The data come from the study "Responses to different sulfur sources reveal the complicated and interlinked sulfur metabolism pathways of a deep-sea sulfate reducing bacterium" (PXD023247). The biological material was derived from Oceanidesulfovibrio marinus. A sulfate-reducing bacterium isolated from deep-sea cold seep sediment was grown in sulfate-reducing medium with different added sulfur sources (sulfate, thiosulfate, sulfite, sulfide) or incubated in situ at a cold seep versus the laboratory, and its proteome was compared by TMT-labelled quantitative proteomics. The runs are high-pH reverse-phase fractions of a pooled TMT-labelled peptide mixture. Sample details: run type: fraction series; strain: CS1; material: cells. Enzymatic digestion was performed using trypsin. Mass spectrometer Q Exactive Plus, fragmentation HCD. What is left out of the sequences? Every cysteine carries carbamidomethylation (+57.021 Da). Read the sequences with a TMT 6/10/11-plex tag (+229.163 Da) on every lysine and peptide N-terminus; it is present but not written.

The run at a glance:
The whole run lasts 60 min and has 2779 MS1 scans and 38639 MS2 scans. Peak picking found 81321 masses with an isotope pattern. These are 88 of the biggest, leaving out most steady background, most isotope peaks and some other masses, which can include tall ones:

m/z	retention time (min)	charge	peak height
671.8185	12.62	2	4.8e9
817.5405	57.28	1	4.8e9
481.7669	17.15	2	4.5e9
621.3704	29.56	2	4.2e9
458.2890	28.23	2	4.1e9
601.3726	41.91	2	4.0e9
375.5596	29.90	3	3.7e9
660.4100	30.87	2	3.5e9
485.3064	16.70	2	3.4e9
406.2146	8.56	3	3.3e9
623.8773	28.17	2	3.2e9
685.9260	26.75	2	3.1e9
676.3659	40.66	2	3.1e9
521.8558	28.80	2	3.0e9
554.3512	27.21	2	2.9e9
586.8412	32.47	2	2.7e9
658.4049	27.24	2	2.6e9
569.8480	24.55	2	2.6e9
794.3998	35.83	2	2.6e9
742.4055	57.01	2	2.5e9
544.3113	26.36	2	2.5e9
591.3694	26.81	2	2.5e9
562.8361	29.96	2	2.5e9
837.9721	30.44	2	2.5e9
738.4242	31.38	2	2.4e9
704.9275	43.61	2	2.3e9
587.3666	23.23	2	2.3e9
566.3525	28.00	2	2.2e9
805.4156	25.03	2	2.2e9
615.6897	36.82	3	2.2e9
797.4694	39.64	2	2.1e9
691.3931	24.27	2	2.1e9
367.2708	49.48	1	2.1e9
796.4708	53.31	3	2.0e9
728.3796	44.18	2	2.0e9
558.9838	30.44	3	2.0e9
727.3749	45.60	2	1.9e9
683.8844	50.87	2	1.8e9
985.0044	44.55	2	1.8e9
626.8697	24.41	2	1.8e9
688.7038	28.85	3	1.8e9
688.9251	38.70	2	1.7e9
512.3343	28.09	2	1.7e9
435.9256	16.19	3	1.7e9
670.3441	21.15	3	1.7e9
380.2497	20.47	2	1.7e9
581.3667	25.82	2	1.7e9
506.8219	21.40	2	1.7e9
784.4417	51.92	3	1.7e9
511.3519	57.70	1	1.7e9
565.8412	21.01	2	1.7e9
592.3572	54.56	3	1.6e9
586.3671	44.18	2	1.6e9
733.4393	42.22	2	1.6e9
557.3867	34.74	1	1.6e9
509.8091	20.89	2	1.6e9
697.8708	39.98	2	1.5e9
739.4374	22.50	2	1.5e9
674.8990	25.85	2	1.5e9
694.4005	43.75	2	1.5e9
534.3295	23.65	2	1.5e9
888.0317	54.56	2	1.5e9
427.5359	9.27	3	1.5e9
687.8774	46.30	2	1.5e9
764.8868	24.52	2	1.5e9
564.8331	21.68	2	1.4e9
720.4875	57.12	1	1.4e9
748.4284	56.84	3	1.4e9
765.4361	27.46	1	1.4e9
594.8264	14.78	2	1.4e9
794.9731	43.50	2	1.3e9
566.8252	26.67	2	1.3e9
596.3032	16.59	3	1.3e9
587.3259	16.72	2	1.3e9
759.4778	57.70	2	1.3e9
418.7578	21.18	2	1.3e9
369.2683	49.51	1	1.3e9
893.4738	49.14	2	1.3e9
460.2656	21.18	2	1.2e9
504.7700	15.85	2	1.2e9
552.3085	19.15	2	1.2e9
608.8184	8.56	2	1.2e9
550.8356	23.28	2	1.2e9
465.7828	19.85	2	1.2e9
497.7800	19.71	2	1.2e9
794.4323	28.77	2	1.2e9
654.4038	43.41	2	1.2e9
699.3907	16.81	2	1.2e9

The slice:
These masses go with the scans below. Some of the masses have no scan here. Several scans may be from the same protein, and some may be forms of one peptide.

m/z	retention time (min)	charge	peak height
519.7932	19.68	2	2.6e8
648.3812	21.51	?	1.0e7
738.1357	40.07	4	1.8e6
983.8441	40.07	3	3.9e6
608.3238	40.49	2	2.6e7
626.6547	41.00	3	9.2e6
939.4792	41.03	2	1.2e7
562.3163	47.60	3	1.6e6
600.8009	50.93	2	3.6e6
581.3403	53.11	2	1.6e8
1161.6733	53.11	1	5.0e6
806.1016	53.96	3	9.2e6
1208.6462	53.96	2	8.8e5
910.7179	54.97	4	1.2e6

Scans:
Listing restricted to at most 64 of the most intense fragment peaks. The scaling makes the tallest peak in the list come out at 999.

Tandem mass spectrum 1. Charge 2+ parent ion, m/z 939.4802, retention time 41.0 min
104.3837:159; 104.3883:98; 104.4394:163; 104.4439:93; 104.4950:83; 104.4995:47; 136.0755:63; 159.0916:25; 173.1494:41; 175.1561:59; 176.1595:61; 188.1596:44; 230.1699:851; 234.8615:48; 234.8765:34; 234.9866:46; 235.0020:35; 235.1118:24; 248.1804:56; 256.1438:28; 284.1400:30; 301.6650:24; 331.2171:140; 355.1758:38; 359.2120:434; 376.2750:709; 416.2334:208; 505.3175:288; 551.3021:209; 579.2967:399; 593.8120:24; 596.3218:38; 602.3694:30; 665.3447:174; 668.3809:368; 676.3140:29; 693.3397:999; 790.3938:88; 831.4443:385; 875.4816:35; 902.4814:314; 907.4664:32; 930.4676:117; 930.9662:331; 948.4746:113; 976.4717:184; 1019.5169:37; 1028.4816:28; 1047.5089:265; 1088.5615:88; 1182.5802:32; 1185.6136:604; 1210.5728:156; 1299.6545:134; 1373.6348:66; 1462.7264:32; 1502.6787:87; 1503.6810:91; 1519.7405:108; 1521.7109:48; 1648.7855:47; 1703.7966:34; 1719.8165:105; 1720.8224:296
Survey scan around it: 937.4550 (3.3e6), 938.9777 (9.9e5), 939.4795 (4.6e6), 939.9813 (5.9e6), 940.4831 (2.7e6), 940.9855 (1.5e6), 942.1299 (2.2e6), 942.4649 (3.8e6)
Peak identities: 376.2750 (y1 +K), 505.3175 (y2 +E), 668.3809 (y3 +Y), 831.4443 (y4 +Y), 902.4814 (y5 +A), 1088.5615 (y6 +W), 1185.6136 (y7 +P), 1299.6545 (y8 +N), 1462.7264 (y9 +Y), 1519.7405 (y10 +G), 359.2120 (b1 +E), 416.2334 (b2 +G), 579.2967 (b3 +Y), 693.3397 (b4 +N), 790.3938 (b5 +P), 976.4717 (b6 +W), 1047.5089 (b7 +A), 1210.5728 (b8 +Y), 1373.6348 (b9 +Y), 1502.6787 (b10 +E), 676.3140 (b4-17), 331.2171 (a1), 551.3021 (a3), 665.3447 (a4), 948.4746 (a6), 1019.5169 (a7), 1182.5802 (a8), 930.4676 (precursor-18^2+), 930.9662 (precursor-17^2+), 256.1438 (internal-PW-28), 284.1400 (internal-PW), 355.1758 (internal-PWA), 136.0755 (immonium Y), 159.0916 (immonium W), 230.1699 (tag ion), 1503.6810 (b10 isotope)
Leading candidate: EGYNPWAYYEK
Reliability: 0.99
Alternative assignments: none close
Protein: Alpha-1,4 glucan phosphorylase (DQK91_00720, A0A6P1ZKK9)

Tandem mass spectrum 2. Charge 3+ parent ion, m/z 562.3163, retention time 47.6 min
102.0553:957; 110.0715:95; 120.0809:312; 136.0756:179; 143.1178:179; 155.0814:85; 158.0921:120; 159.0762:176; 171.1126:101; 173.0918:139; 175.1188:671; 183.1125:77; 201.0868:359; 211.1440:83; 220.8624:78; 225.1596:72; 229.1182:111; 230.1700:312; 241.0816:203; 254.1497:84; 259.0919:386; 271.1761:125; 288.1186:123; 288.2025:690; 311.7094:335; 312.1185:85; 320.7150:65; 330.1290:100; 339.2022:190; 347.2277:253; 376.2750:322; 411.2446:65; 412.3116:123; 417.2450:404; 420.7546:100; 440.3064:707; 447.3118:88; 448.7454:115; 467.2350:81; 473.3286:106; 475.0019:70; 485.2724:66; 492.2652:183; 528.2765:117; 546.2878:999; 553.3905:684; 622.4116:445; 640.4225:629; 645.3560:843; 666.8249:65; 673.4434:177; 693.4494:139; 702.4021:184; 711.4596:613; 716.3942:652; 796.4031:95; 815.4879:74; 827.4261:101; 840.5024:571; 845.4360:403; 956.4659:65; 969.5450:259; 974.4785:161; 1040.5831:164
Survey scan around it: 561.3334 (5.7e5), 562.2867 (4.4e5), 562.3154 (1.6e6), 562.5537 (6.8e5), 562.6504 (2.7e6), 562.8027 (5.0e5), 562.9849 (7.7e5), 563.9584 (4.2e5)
Peak identities: 175.1188 (y1 +R), 288.2025 (y2 +I), 417.2450 (y3 +E), 546.2878 (y4 +E), 645.3560 (y5 +V), 716.3942 (y6 +A), 845.4360 (y7 +E), 974.4785 (y8 +E), 440.3064 (b2 +PI), 553.3905 (b3 +I), 640.4225 (b4 +S), 711.4596 (b5 +A), 840.5024 (b6 +E), 969.5450 (b7 +E), 1040.5831 (b8 +A), 158.0921 (y1-17), 271.1761 (y2-17), 528.2765 (y4-18), 827.4261 (y7-18), 956.4659 (y8-18), 622.4116 (b4-18), 693.4494 (b5-18), 412.3116 (a2), 143.1178 (internal-AV-28), 159.0762 (internal-SA), 171.1126 (internal-AV), 173.0918 (internal-AE-28), 201.0868 (internal-AE), 229.1182 (internal-VE), 241.0816 (internal-EE-18), 259.0919 (internal-EE), 288.1186 (internal-SAE), 312.1185 (internal-AEE-18), 330.1290 (internal-AEE), 102.0553 (immonium E), 230.1700 (tag ion)
Leading candidate: PIISAEEAVEEIR
Reliability: 0.99
Alternative assignments: none close
Protein: Riboflavin biosynthesis protein RibBA (ribBA, A0A6M4X8P4)

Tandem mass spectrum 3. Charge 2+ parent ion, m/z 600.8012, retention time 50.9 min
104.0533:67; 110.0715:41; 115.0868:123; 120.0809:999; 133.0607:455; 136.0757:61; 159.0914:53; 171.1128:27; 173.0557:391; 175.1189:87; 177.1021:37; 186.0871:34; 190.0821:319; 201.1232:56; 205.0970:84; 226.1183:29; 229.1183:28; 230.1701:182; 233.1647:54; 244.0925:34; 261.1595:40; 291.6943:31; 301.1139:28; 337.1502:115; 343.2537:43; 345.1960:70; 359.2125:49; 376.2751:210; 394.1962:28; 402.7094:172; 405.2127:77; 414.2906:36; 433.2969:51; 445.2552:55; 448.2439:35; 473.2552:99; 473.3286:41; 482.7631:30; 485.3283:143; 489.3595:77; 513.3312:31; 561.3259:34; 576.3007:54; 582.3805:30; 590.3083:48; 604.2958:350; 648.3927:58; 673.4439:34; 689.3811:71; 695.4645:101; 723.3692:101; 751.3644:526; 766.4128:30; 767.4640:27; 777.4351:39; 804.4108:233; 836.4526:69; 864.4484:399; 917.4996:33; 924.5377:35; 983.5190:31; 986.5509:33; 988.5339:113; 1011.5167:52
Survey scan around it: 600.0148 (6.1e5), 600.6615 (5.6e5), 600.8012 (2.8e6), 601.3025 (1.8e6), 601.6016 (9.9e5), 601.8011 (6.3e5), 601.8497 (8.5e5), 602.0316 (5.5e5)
Peak identities: 133.0607 (y1 +N), 190.0821 (y2 +G), 337.1502 (y3 +F), 359.2125 (b1 +E), 473.2552 (b2 +N), 604.2958 (b3 +M), 751.3644 (b4 +F), 864.4484 (b5 +L), 1011.5167 (b6 +F), 173.0557 (y2-17), 576.3007 (a3), 723.3692 (a4), 836.4526 (a5), 983.5190 (a6), 177.1021 (internal-FG-28), 205.0970 (internal-FG), 233.1647 (internal-FL-28), 261.1595 (internal-FL), 104.0533 (immonium M), 120.0809 (immonium F), 230.1701 (tag ion)
Leading candidate: ENMFLFGN
Reliability: 0.99
Alternative assignments: none close
Protein: Alpha-1,4 glucan phosphorylase (DQK91_00720, A0A6P1ZKK9)

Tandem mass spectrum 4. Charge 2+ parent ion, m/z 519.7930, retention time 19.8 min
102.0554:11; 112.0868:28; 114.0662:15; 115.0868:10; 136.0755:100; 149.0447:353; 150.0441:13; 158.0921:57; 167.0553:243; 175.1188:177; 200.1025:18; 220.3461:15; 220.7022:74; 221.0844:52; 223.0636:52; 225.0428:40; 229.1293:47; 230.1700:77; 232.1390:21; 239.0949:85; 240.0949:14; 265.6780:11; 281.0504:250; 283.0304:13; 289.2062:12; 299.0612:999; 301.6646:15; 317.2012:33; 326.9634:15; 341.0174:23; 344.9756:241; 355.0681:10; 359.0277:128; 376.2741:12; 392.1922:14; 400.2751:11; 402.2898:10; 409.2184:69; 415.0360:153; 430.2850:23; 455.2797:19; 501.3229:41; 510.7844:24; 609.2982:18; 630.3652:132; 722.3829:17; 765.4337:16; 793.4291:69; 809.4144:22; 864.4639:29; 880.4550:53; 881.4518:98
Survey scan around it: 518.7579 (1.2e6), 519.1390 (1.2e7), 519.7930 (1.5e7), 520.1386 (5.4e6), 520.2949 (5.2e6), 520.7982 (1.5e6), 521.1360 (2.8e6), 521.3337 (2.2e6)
Peak identities: 175.1188 (y1 +R), 409.2184 (y3 +YA), 609.2982 (y5 +AE), 722.3829 (y6 +I), 317.2012 (b1 +S), 430.2850 (b2 +I), 501.3229 (b3 +A), 630.3652 (b4 +E), 793.4291 (b5 +Y), 864.4639 (b6 +A), 158.0921 (y1-17), 229.1293 (y2-17), 392.1922 (y3-17), 289.2062 (a1), 402.2898 (a2), 765.4337 (a5), 510.7844 (precursor-18^2+), 102.0554 (immonium E), 112.0868 (immonium R-17), 136.0755 (immonium Y), 230.1700 (tag ion)
Leading candidate: SIAEYAR
Reliability: 0.99
Alternative assignments: none close
Protein: Alpha-1,4 glucan phosphorylase (DQK91_00720, A0A6P1ZKK9)

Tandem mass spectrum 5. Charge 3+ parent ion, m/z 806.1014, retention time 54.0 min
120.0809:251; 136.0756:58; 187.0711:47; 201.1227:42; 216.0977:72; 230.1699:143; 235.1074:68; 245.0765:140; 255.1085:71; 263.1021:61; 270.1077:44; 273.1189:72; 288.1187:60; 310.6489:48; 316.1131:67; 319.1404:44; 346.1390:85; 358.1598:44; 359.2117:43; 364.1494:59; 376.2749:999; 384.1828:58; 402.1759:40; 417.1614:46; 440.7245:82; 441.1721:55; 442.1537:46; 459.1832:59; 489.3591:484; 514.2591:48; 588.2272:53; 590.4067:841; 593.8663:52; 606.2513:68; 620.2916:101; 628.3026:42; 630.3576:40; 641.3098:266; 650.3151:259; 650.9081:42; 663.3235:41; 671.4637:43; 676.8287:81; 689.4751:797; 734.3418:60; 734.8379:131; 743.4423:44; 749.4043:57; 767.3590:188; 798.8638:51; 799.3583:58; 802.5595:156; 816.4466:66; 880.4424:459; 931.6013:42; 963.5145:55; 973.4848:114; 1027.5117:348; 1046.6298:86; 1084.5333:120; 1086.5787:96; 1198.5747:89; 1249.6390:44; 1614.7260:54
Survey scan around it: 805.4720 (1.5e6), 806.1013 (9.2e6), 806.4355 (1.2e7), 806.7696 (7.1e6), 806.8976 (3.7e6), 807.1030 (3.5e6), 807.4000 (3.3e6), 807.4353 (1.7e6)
Peak identities: 376.2749 (y1 +K), 489.3591 (y2 +L), 590.4067 (y3 +T), 689.4751 (y4 +V), 802.5595 (y5 +I), 931.6013 (y6 +E), 1046.6298 (y7 +D), 359.2117 (b1 +E), 620.2916 (b3 +NM[Oxidation]), 767.3590 (b4 +F), 880.4424 (b5 +L), 1027.5117 (b6 +F), 1084.5333 (b7 +G), 1198.5747 (b8 +N), 1614.7260 (b12), 671.4637 (y4-18), 963.5145 (y15-18^2+), 816.4466 (b5-64), 187.0711 (internal-AD), 201.1227 (internal-VT), 216.0977 (internal-NT), 245.0765 (internal-DE), 255.1085 (internal-GNT-18), 270.1077 (internal-TAD-18), 273.1189 (internal-GNT), 288.1187 (internal-TAD), 316.1131 (internal-ADE), 319.1404 (internal-FGN), 358.1598 (internal-DEI), 417.1614 (internal-TADE), 120.0809 (immonium F), 230.1699 (tag ion)
Leading candidate: ENM[Oxidation]FLFGNTADEIVTLK
Reliability: 0.99
Alternative assignments: none close
Protein: Alpha-1,4 glucan phosphorylase (DQK91_00720, A0A6P1ZKK9)

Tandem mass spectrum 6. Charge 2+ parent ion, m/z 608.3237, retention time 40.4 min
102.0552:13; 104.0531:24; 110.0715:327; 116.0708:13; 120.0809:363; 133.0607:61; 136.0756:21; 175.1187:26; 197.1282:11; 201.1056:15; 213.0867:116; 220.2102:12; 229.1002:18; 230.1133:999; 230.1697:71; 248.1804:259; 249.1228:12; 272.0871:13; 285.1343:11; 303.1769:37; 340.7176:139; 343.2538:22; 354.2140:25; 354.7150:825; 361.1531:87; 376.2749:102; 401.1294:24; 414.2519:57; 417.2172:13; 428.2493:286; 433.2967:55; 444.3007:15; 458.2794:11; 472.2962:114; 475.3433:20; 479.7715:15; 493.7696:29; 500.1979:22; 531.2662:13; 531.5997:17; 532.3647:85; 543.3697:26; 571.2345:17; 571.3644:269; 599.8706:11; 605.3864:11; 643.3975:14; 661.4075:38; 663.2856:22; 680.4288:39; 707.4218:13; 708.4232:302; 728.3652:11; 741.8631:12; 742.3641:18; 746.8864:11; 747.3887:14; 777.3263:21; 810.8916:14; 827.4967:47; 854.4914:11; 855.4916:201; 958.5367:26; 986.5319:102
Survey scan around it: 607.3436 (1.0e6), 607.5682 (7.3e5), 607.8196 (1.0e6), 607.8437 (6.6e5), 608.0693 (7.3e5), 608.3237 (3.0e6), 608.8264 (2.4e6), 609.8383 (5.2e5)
Peak identities: 133.0607 (y1 +N), 230.1133 (y2 +P), 361.1531 (y3 +M), 343.2538 (b1 +L), 472.2962 (b2 +E), 571.3644 (b3 +V), 708.4232 (b4 +H), 354.7150 (b4^2+), 855.4916 (b5 +F), 428.2493 (b5^2+), 986.5319 (b6 +M), 493.7696 (b6^2+), 213.0867 (y2-17), 444.3007 (a2), 543.3697 (a3), 680.4288 (a4), 827.4967 (a5), 958.5367 (a6), 201.1056 (internal-MP-28), 229.1002 (internal-MP), 285.1343 (internal-HF), 102.0552 (immonium E), 104.0531 (immonium M), 110.0715 (immonium H), 120.0809 (immonium F), 230.1697 (tag ion)
Leading candidate: LEVHFMPN
Reliability: 0.99
Alternative assignments: none close
Protein: Alpha-1,4 glucan phosphorylase (DQK91_00720, A0A6P1ZKK9)

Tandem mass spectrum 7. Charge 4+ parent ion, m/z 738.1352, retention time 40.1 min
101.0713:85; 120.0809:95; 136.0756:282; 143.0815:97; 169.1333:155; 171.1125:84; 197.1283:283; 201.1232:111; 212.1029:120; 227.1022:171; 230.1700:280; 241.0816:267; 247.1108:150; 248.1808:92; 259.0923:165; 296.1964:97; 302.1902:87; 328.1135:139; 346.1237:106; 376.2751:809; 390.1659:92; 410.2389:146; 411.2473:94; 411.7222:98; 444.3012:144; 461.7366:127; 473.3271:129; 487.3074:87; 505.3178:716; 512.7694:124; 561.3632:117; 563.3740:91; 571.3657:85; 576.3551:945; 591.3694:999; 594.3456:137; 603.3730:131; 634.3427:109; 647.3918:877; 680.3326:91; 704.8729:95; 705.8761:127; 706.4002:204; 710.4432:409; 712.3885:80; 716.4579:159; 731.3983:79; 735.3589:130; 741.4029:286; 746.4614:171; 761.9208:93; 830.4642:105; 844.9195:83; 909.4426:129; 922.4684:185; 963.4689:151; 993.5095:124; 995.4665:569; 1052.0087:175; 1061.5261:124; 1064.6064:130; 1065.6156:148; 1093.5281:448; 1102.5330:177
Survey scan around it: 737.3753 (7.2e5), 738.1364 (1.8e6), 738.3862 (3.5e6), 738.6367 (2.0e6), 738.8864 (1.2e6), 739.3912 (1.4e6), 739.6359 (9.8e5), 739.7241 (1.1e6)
Peak identities: 376.2751 (y1 +K), 505.3178 (y2 +E), 576.3551 (y3 +A), 647.3918 (y4 +A), 746.4614 (y5 +V), 603.3730 (b3 +M[Oxidation]II), 716.4579 (b4 +L), 844.9195 (b12^2+), 909.4426 (b13^2+ +E), 995.4665 (b15^2+ +GD), 1052.0087 (b16^2+ +L), 1102.5330 (b17^2+ +T), 487.3074 (y2-18), 1093.5281 (b17-18^2+), 143.0815 (internal-AA), 171.1125 (internal-VA), 201.1232 (internal-TV), 230.1700 (tag ion)
Leading candidate: M[Oxidation]IILVDDEDRENEGDLTVAAEK
Reliability: 0.99
Alternative assignments: none close
Protein: Riboflavin biosynthesis protein RibBA (ribBA, A0A6M4X8P4)

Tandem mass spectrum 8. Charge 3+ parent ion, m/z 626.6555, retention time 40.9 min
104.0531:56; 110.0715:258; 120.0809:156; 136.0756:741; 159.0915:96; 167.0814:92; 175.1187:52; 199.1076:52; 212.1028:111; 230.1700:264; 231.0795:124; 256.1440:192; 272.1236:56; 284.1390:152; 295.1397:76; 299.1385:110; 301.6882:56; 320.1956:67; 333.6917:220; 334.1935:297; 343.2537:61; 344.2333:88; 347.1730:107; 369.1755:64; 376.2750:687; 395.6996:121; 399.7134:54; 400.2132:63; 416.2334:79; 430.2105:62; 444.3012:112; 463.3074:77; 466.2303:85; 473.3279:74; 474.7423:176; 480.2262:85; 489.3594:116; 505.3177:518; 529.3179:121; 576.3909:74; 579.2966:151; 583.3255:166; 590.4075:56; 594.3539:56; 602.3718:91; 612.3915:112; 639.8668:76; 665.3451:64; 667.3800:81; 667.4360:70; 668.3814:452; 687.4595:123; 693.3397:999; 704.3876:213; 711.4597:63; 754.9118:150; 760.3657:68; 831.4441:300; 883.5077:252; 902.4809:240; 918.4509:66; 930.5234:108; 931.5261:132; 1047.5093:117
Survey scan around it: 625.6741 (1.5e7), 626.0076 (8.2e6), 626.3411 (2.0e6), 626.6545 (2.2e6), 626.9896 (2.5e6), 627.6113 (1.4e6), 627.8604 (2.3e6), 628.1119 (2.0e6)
Same neutral mass as scan 1, at another charge and at about the same time. Recurring here: that scan's b3, b4, b7, y1, y2, y3, y4 and y5.
Peak identities: 376.2750 (y1 +K), 505.3177 (y2 +E), 668.3814 (y3 +Y), 831.4441 (y4 +Y), 902.4809 (y5 +A), 416.2334 (b2 +EG), 579.2966 (b3 +Y), 693.3397 (b4 +N), 1047.5093 (b7 +PWA), 665.3451 (a4), 212.1028 (internal-NP), 256.1440 (internal-PW-28), 284.1390 (internal-PW), 136.0756 (immonium Y), 159.0915 (immonium W), 230.1700 (tag ion)
Leading candidate: EGYNPWAYYEK
Reliability: 0.99
Alternative assignments: none close
Protein: Alpha-1,4 glucan phosphorylase (DQK91_00720, A0A6P1ZKK9)

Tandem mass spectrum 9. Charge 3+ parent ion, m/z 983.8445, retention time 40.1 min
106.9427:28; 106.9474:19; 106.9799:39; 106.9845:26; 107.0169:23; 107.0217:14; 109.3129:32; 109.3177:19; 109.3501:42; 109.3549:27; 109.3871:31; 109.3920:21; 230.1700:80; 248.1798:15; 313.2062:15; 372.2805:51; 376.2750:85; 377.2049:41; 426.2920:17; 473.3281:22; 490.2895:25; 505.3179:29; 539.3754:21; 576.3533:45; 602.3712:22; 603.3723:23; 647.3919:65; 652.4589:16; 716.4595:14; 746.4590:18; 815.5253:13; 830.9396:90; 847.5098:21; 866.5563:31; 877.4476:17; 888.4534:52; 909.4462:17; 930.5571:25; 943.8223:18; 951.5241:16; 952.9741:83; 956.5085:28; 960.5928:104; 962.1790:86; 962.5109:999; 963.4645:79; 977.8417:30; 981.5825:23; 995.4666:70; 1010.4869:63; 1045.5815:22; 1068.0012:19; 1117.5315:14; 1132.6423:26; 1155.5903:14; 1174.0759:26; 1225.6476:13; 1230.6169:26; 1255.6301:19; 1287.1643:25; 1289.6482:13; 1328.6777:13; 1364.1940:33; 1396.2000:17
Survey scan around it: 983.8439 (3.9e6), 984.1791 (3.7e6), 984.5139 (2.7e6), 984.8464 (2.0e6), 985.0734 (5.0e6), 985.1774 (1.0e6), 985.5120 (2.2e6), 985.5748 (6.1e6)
The same neutral mass as scan 7, in a different charge state and at about the same time. Shared peaks include that scan's b4, b13^2+, b15^2+, y1, y2, y3, y4 and y5.
Peak identities: 376.2750 (y1 +K), 505.3179 (y2 +E), 576.3533 (y3 +A), 647.3919 (y4 +A), 746.4590 (y5 +V), 847.5098 (y6 +T), 960.5928 (y7 +L), 1132.6423 (y9 +GD), 830.9396 (y13^2+), 888.4534 (y14^2+ +D), 952.9741 (y15^2+ +E), 1010.4869 (y16^2+ +D), 1068.0012 (y17^2+ +D), 1117.5315 (y18^2+ +V), 1174.0759 (y19^2+ +L), 1230.6169 (y20^2+ +I), 1287.1643 (y21^2+ +I), 377.2049 (b1 +M[Oxidation]), 490.2895 (b2 +I), 603.3723 (b3 +I), 716.4595 (b4 +L), 815.5253 (b5 +V), 930.5571 (b6 +D), 1045.5815 (b7 +D), 1289.6482 (b9 +ED), 909.4462 (b13^2+), 995.4666 (b15^2+ +GD), 426.2920 (b2-64), 539.3754 (b3-64), 652.4589 (b4-64), 866.5563 (b6-64), 981.5825 (b7-64), 1225.6476 (b9-64), 962.5109 (precursor-64^3+), 977.8417 (precursor-18^3+), 230.1700 (tag ion)
Leading candidate: M[Oxidation]IILVDDEDRENEGDLTVAAEK
Reliability: 0.99
Alternative assignments: none close
Protein: Riboflavin biosynthesis protein RibBA (ribBA, A0A6M4X8P4)

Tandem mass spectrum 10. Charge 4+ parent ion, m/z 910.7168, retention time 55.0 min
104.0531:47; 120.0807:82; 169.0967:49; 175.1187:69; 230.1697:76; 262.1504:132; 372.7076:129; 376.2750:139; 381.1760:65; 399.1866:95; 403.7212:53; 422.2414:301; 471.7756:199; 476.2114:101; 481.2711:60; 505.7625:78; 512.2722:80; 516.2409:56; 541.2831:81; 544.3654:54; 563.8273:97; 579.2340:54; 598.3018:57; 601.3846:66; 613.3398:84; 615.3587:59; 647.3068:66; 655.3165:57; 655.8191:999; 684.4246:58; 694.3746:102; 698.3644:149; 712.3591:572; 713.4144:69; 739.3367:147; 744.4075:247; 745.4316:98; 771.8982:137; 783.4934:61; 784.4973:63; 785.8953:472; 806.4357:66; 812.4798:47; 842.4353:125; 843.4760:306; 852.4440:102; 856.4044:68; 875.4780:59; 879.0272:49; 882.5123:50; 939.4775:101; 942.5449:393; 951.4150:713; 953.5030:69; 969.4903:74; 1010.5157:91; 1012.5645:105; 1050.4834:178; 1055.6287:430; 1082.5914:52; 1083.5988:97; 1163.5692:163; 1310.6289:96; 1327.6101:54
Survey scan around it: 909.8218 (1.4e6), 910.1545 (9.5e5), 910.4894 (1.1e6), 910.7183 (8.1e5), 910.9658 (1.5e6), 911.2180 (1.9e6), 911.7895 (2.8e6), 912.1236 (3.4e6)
Peak identities: 376.2750 (y1 +K), 694.3746 (y4 +GNM[Oxidation]), 852.4440 (y6 +GT), 939.4775 (y7 +S), 1010.5157 (y8 +A), 505.7625 (y8^2+), 1327.6101 (y11 +GME), 744.4075 (b5), 843.4760 (b6 +V), 942.5449 (b7 +V), 1055.6287 (b8 +I), 875.4780 (y7-64), 856.4044 (y15-18^2+), 399.1866 (internal-PATE), 512.2722 (internal-PATEL), 104.0531 (immonium M), 230.1697 (tag ion)
Leading candidate: VSQAEVVIPATELSEQISMAGMEASGTGNM[Oxidation]K
Reliability: 0.90
Alternative assignments: none close
Protein: Alpha-1,4 glucan phosphorylase (DQK91_00720, A0A6P1ZKK9)

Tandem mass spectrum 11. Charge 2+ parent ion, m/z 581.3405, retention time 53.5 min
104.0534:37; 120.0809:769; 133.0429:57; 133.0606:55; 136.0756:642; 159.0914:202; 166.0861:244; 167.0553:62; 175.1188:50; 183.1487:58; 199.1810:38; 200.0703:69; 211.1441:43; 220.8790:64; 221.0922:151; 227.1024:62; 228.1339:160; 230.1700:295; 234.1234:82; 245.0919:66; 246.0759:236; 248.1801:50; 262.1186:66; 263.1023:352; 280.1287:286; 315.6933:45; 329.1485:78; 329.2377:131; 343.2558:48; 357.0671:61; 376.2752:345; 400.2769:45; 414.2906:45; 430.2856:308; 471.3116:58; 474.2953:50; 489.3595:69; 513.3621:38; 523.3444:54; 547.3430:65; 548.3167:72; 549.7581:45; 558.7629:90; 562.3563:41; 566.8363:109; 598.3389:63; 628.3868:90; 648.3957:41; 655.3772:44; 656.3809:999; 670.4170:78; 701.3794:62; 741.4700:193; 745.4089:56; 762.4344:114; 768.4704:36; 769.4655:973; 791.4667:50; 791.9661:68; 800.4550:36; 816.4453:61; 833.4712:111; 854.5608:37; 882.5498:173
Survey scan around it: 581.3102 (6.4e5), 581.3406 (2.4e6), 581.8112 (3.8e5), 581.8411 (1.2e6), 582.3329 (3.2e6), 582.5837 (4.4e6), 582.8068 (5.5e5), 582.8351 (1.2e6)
Peak identities: 166.0861 (y1 +F), 280.1287 (y2 +N), 329.2377 (b1 +V), 430.2856 (b2 +T), 656.3809 (b4 +PE), 769.4655 (b5 +I), 882.5498 (b6 +I), 262.1186 (y2-18), 263.1023 (y2-17), 628.3868 (a4), 741.4700 (a5), 227.1024 (internal-PE), 228.1339 (internal-IN), 120.0809 (immonium F), 230.1700 (tag ion)
Leading candidate: VTPEIINF
Reliability: 0.99
Alternative assignments: none close
Protein: Riboflavin biosynthesis protein RibBA (ribBA, A0A6M4X8P4)

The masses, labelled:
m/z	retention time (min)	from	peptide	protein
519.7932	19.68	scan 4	SIAEYAR	Alpha-1,4 glucan phosphorylase (A0A6P1ZKK9)
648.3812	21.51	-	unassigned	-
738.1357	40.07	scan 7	M[Oxidation]IILVDDEDRENEGDLTVAAEK	ribBA
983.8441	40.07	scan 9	M[Oxidation]IILVDDEDRENEGDLTVAAEK	ribBA
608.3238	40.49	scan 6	LEVHFMPN	Alpha-1,4 glucan phosphorylase (A0A6P1ZKK9)
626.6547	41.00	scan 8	EGYNPWAYYEK	Alpha-1,4 glucan phosphorylase (A0A6P1ZKK9)
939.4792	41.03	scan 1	EGYNPWAYYEK	Alpha-1,4 glucan phosphorylase (A0A6P1ZKK9)
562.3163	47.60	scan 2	PIISAEEAVEEIR	ribBA
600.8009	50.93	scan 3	ENMFLFGN	Alpha-1,4 glucan phosphorylase (A0A6P1ZKK9)
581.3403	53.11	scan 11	VTPEIINF	ribBA
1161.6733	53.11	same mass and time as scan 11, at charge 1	VTPEIINF	ribBA
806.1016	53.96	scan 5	ENM[Oxidation]FLFGNTADEIVTLK	Alpha-1,4 glucan phosphorylase (A0A6P1ZKK9)
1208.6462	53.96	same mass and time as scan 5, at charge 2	ENM[Oxidation]FLFGNTADEIVTLK	Alpha-1,4 glucan phosphorylase (A0A6P1ZKK9)
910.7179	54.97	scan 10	VSQAEVVIPATELSEQISMAGMEASGTGNM[Oxidation]K	Alpha-1,4 glucan phosphorylase (A0A6P1ZKK9)

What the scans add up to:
- Scans 1, 3, 4, 5, 6, 8 and 10: 6 peptides of Alpha-1,4 glucan phosphorylase (DQK91_00720, A0A6P1ZKK9). These scans cover residues 652-659, 662-692, 718-734, 736-746 and 829-835 of its 843 residues.
- Scans 2, 7, 9 and 11: 3 peptides of Riboflavin biosynthesis protein RibBA (ribBA, A0A6M4X8P4). These scans cover residues 2-14 and 18-47 of its 413 residues.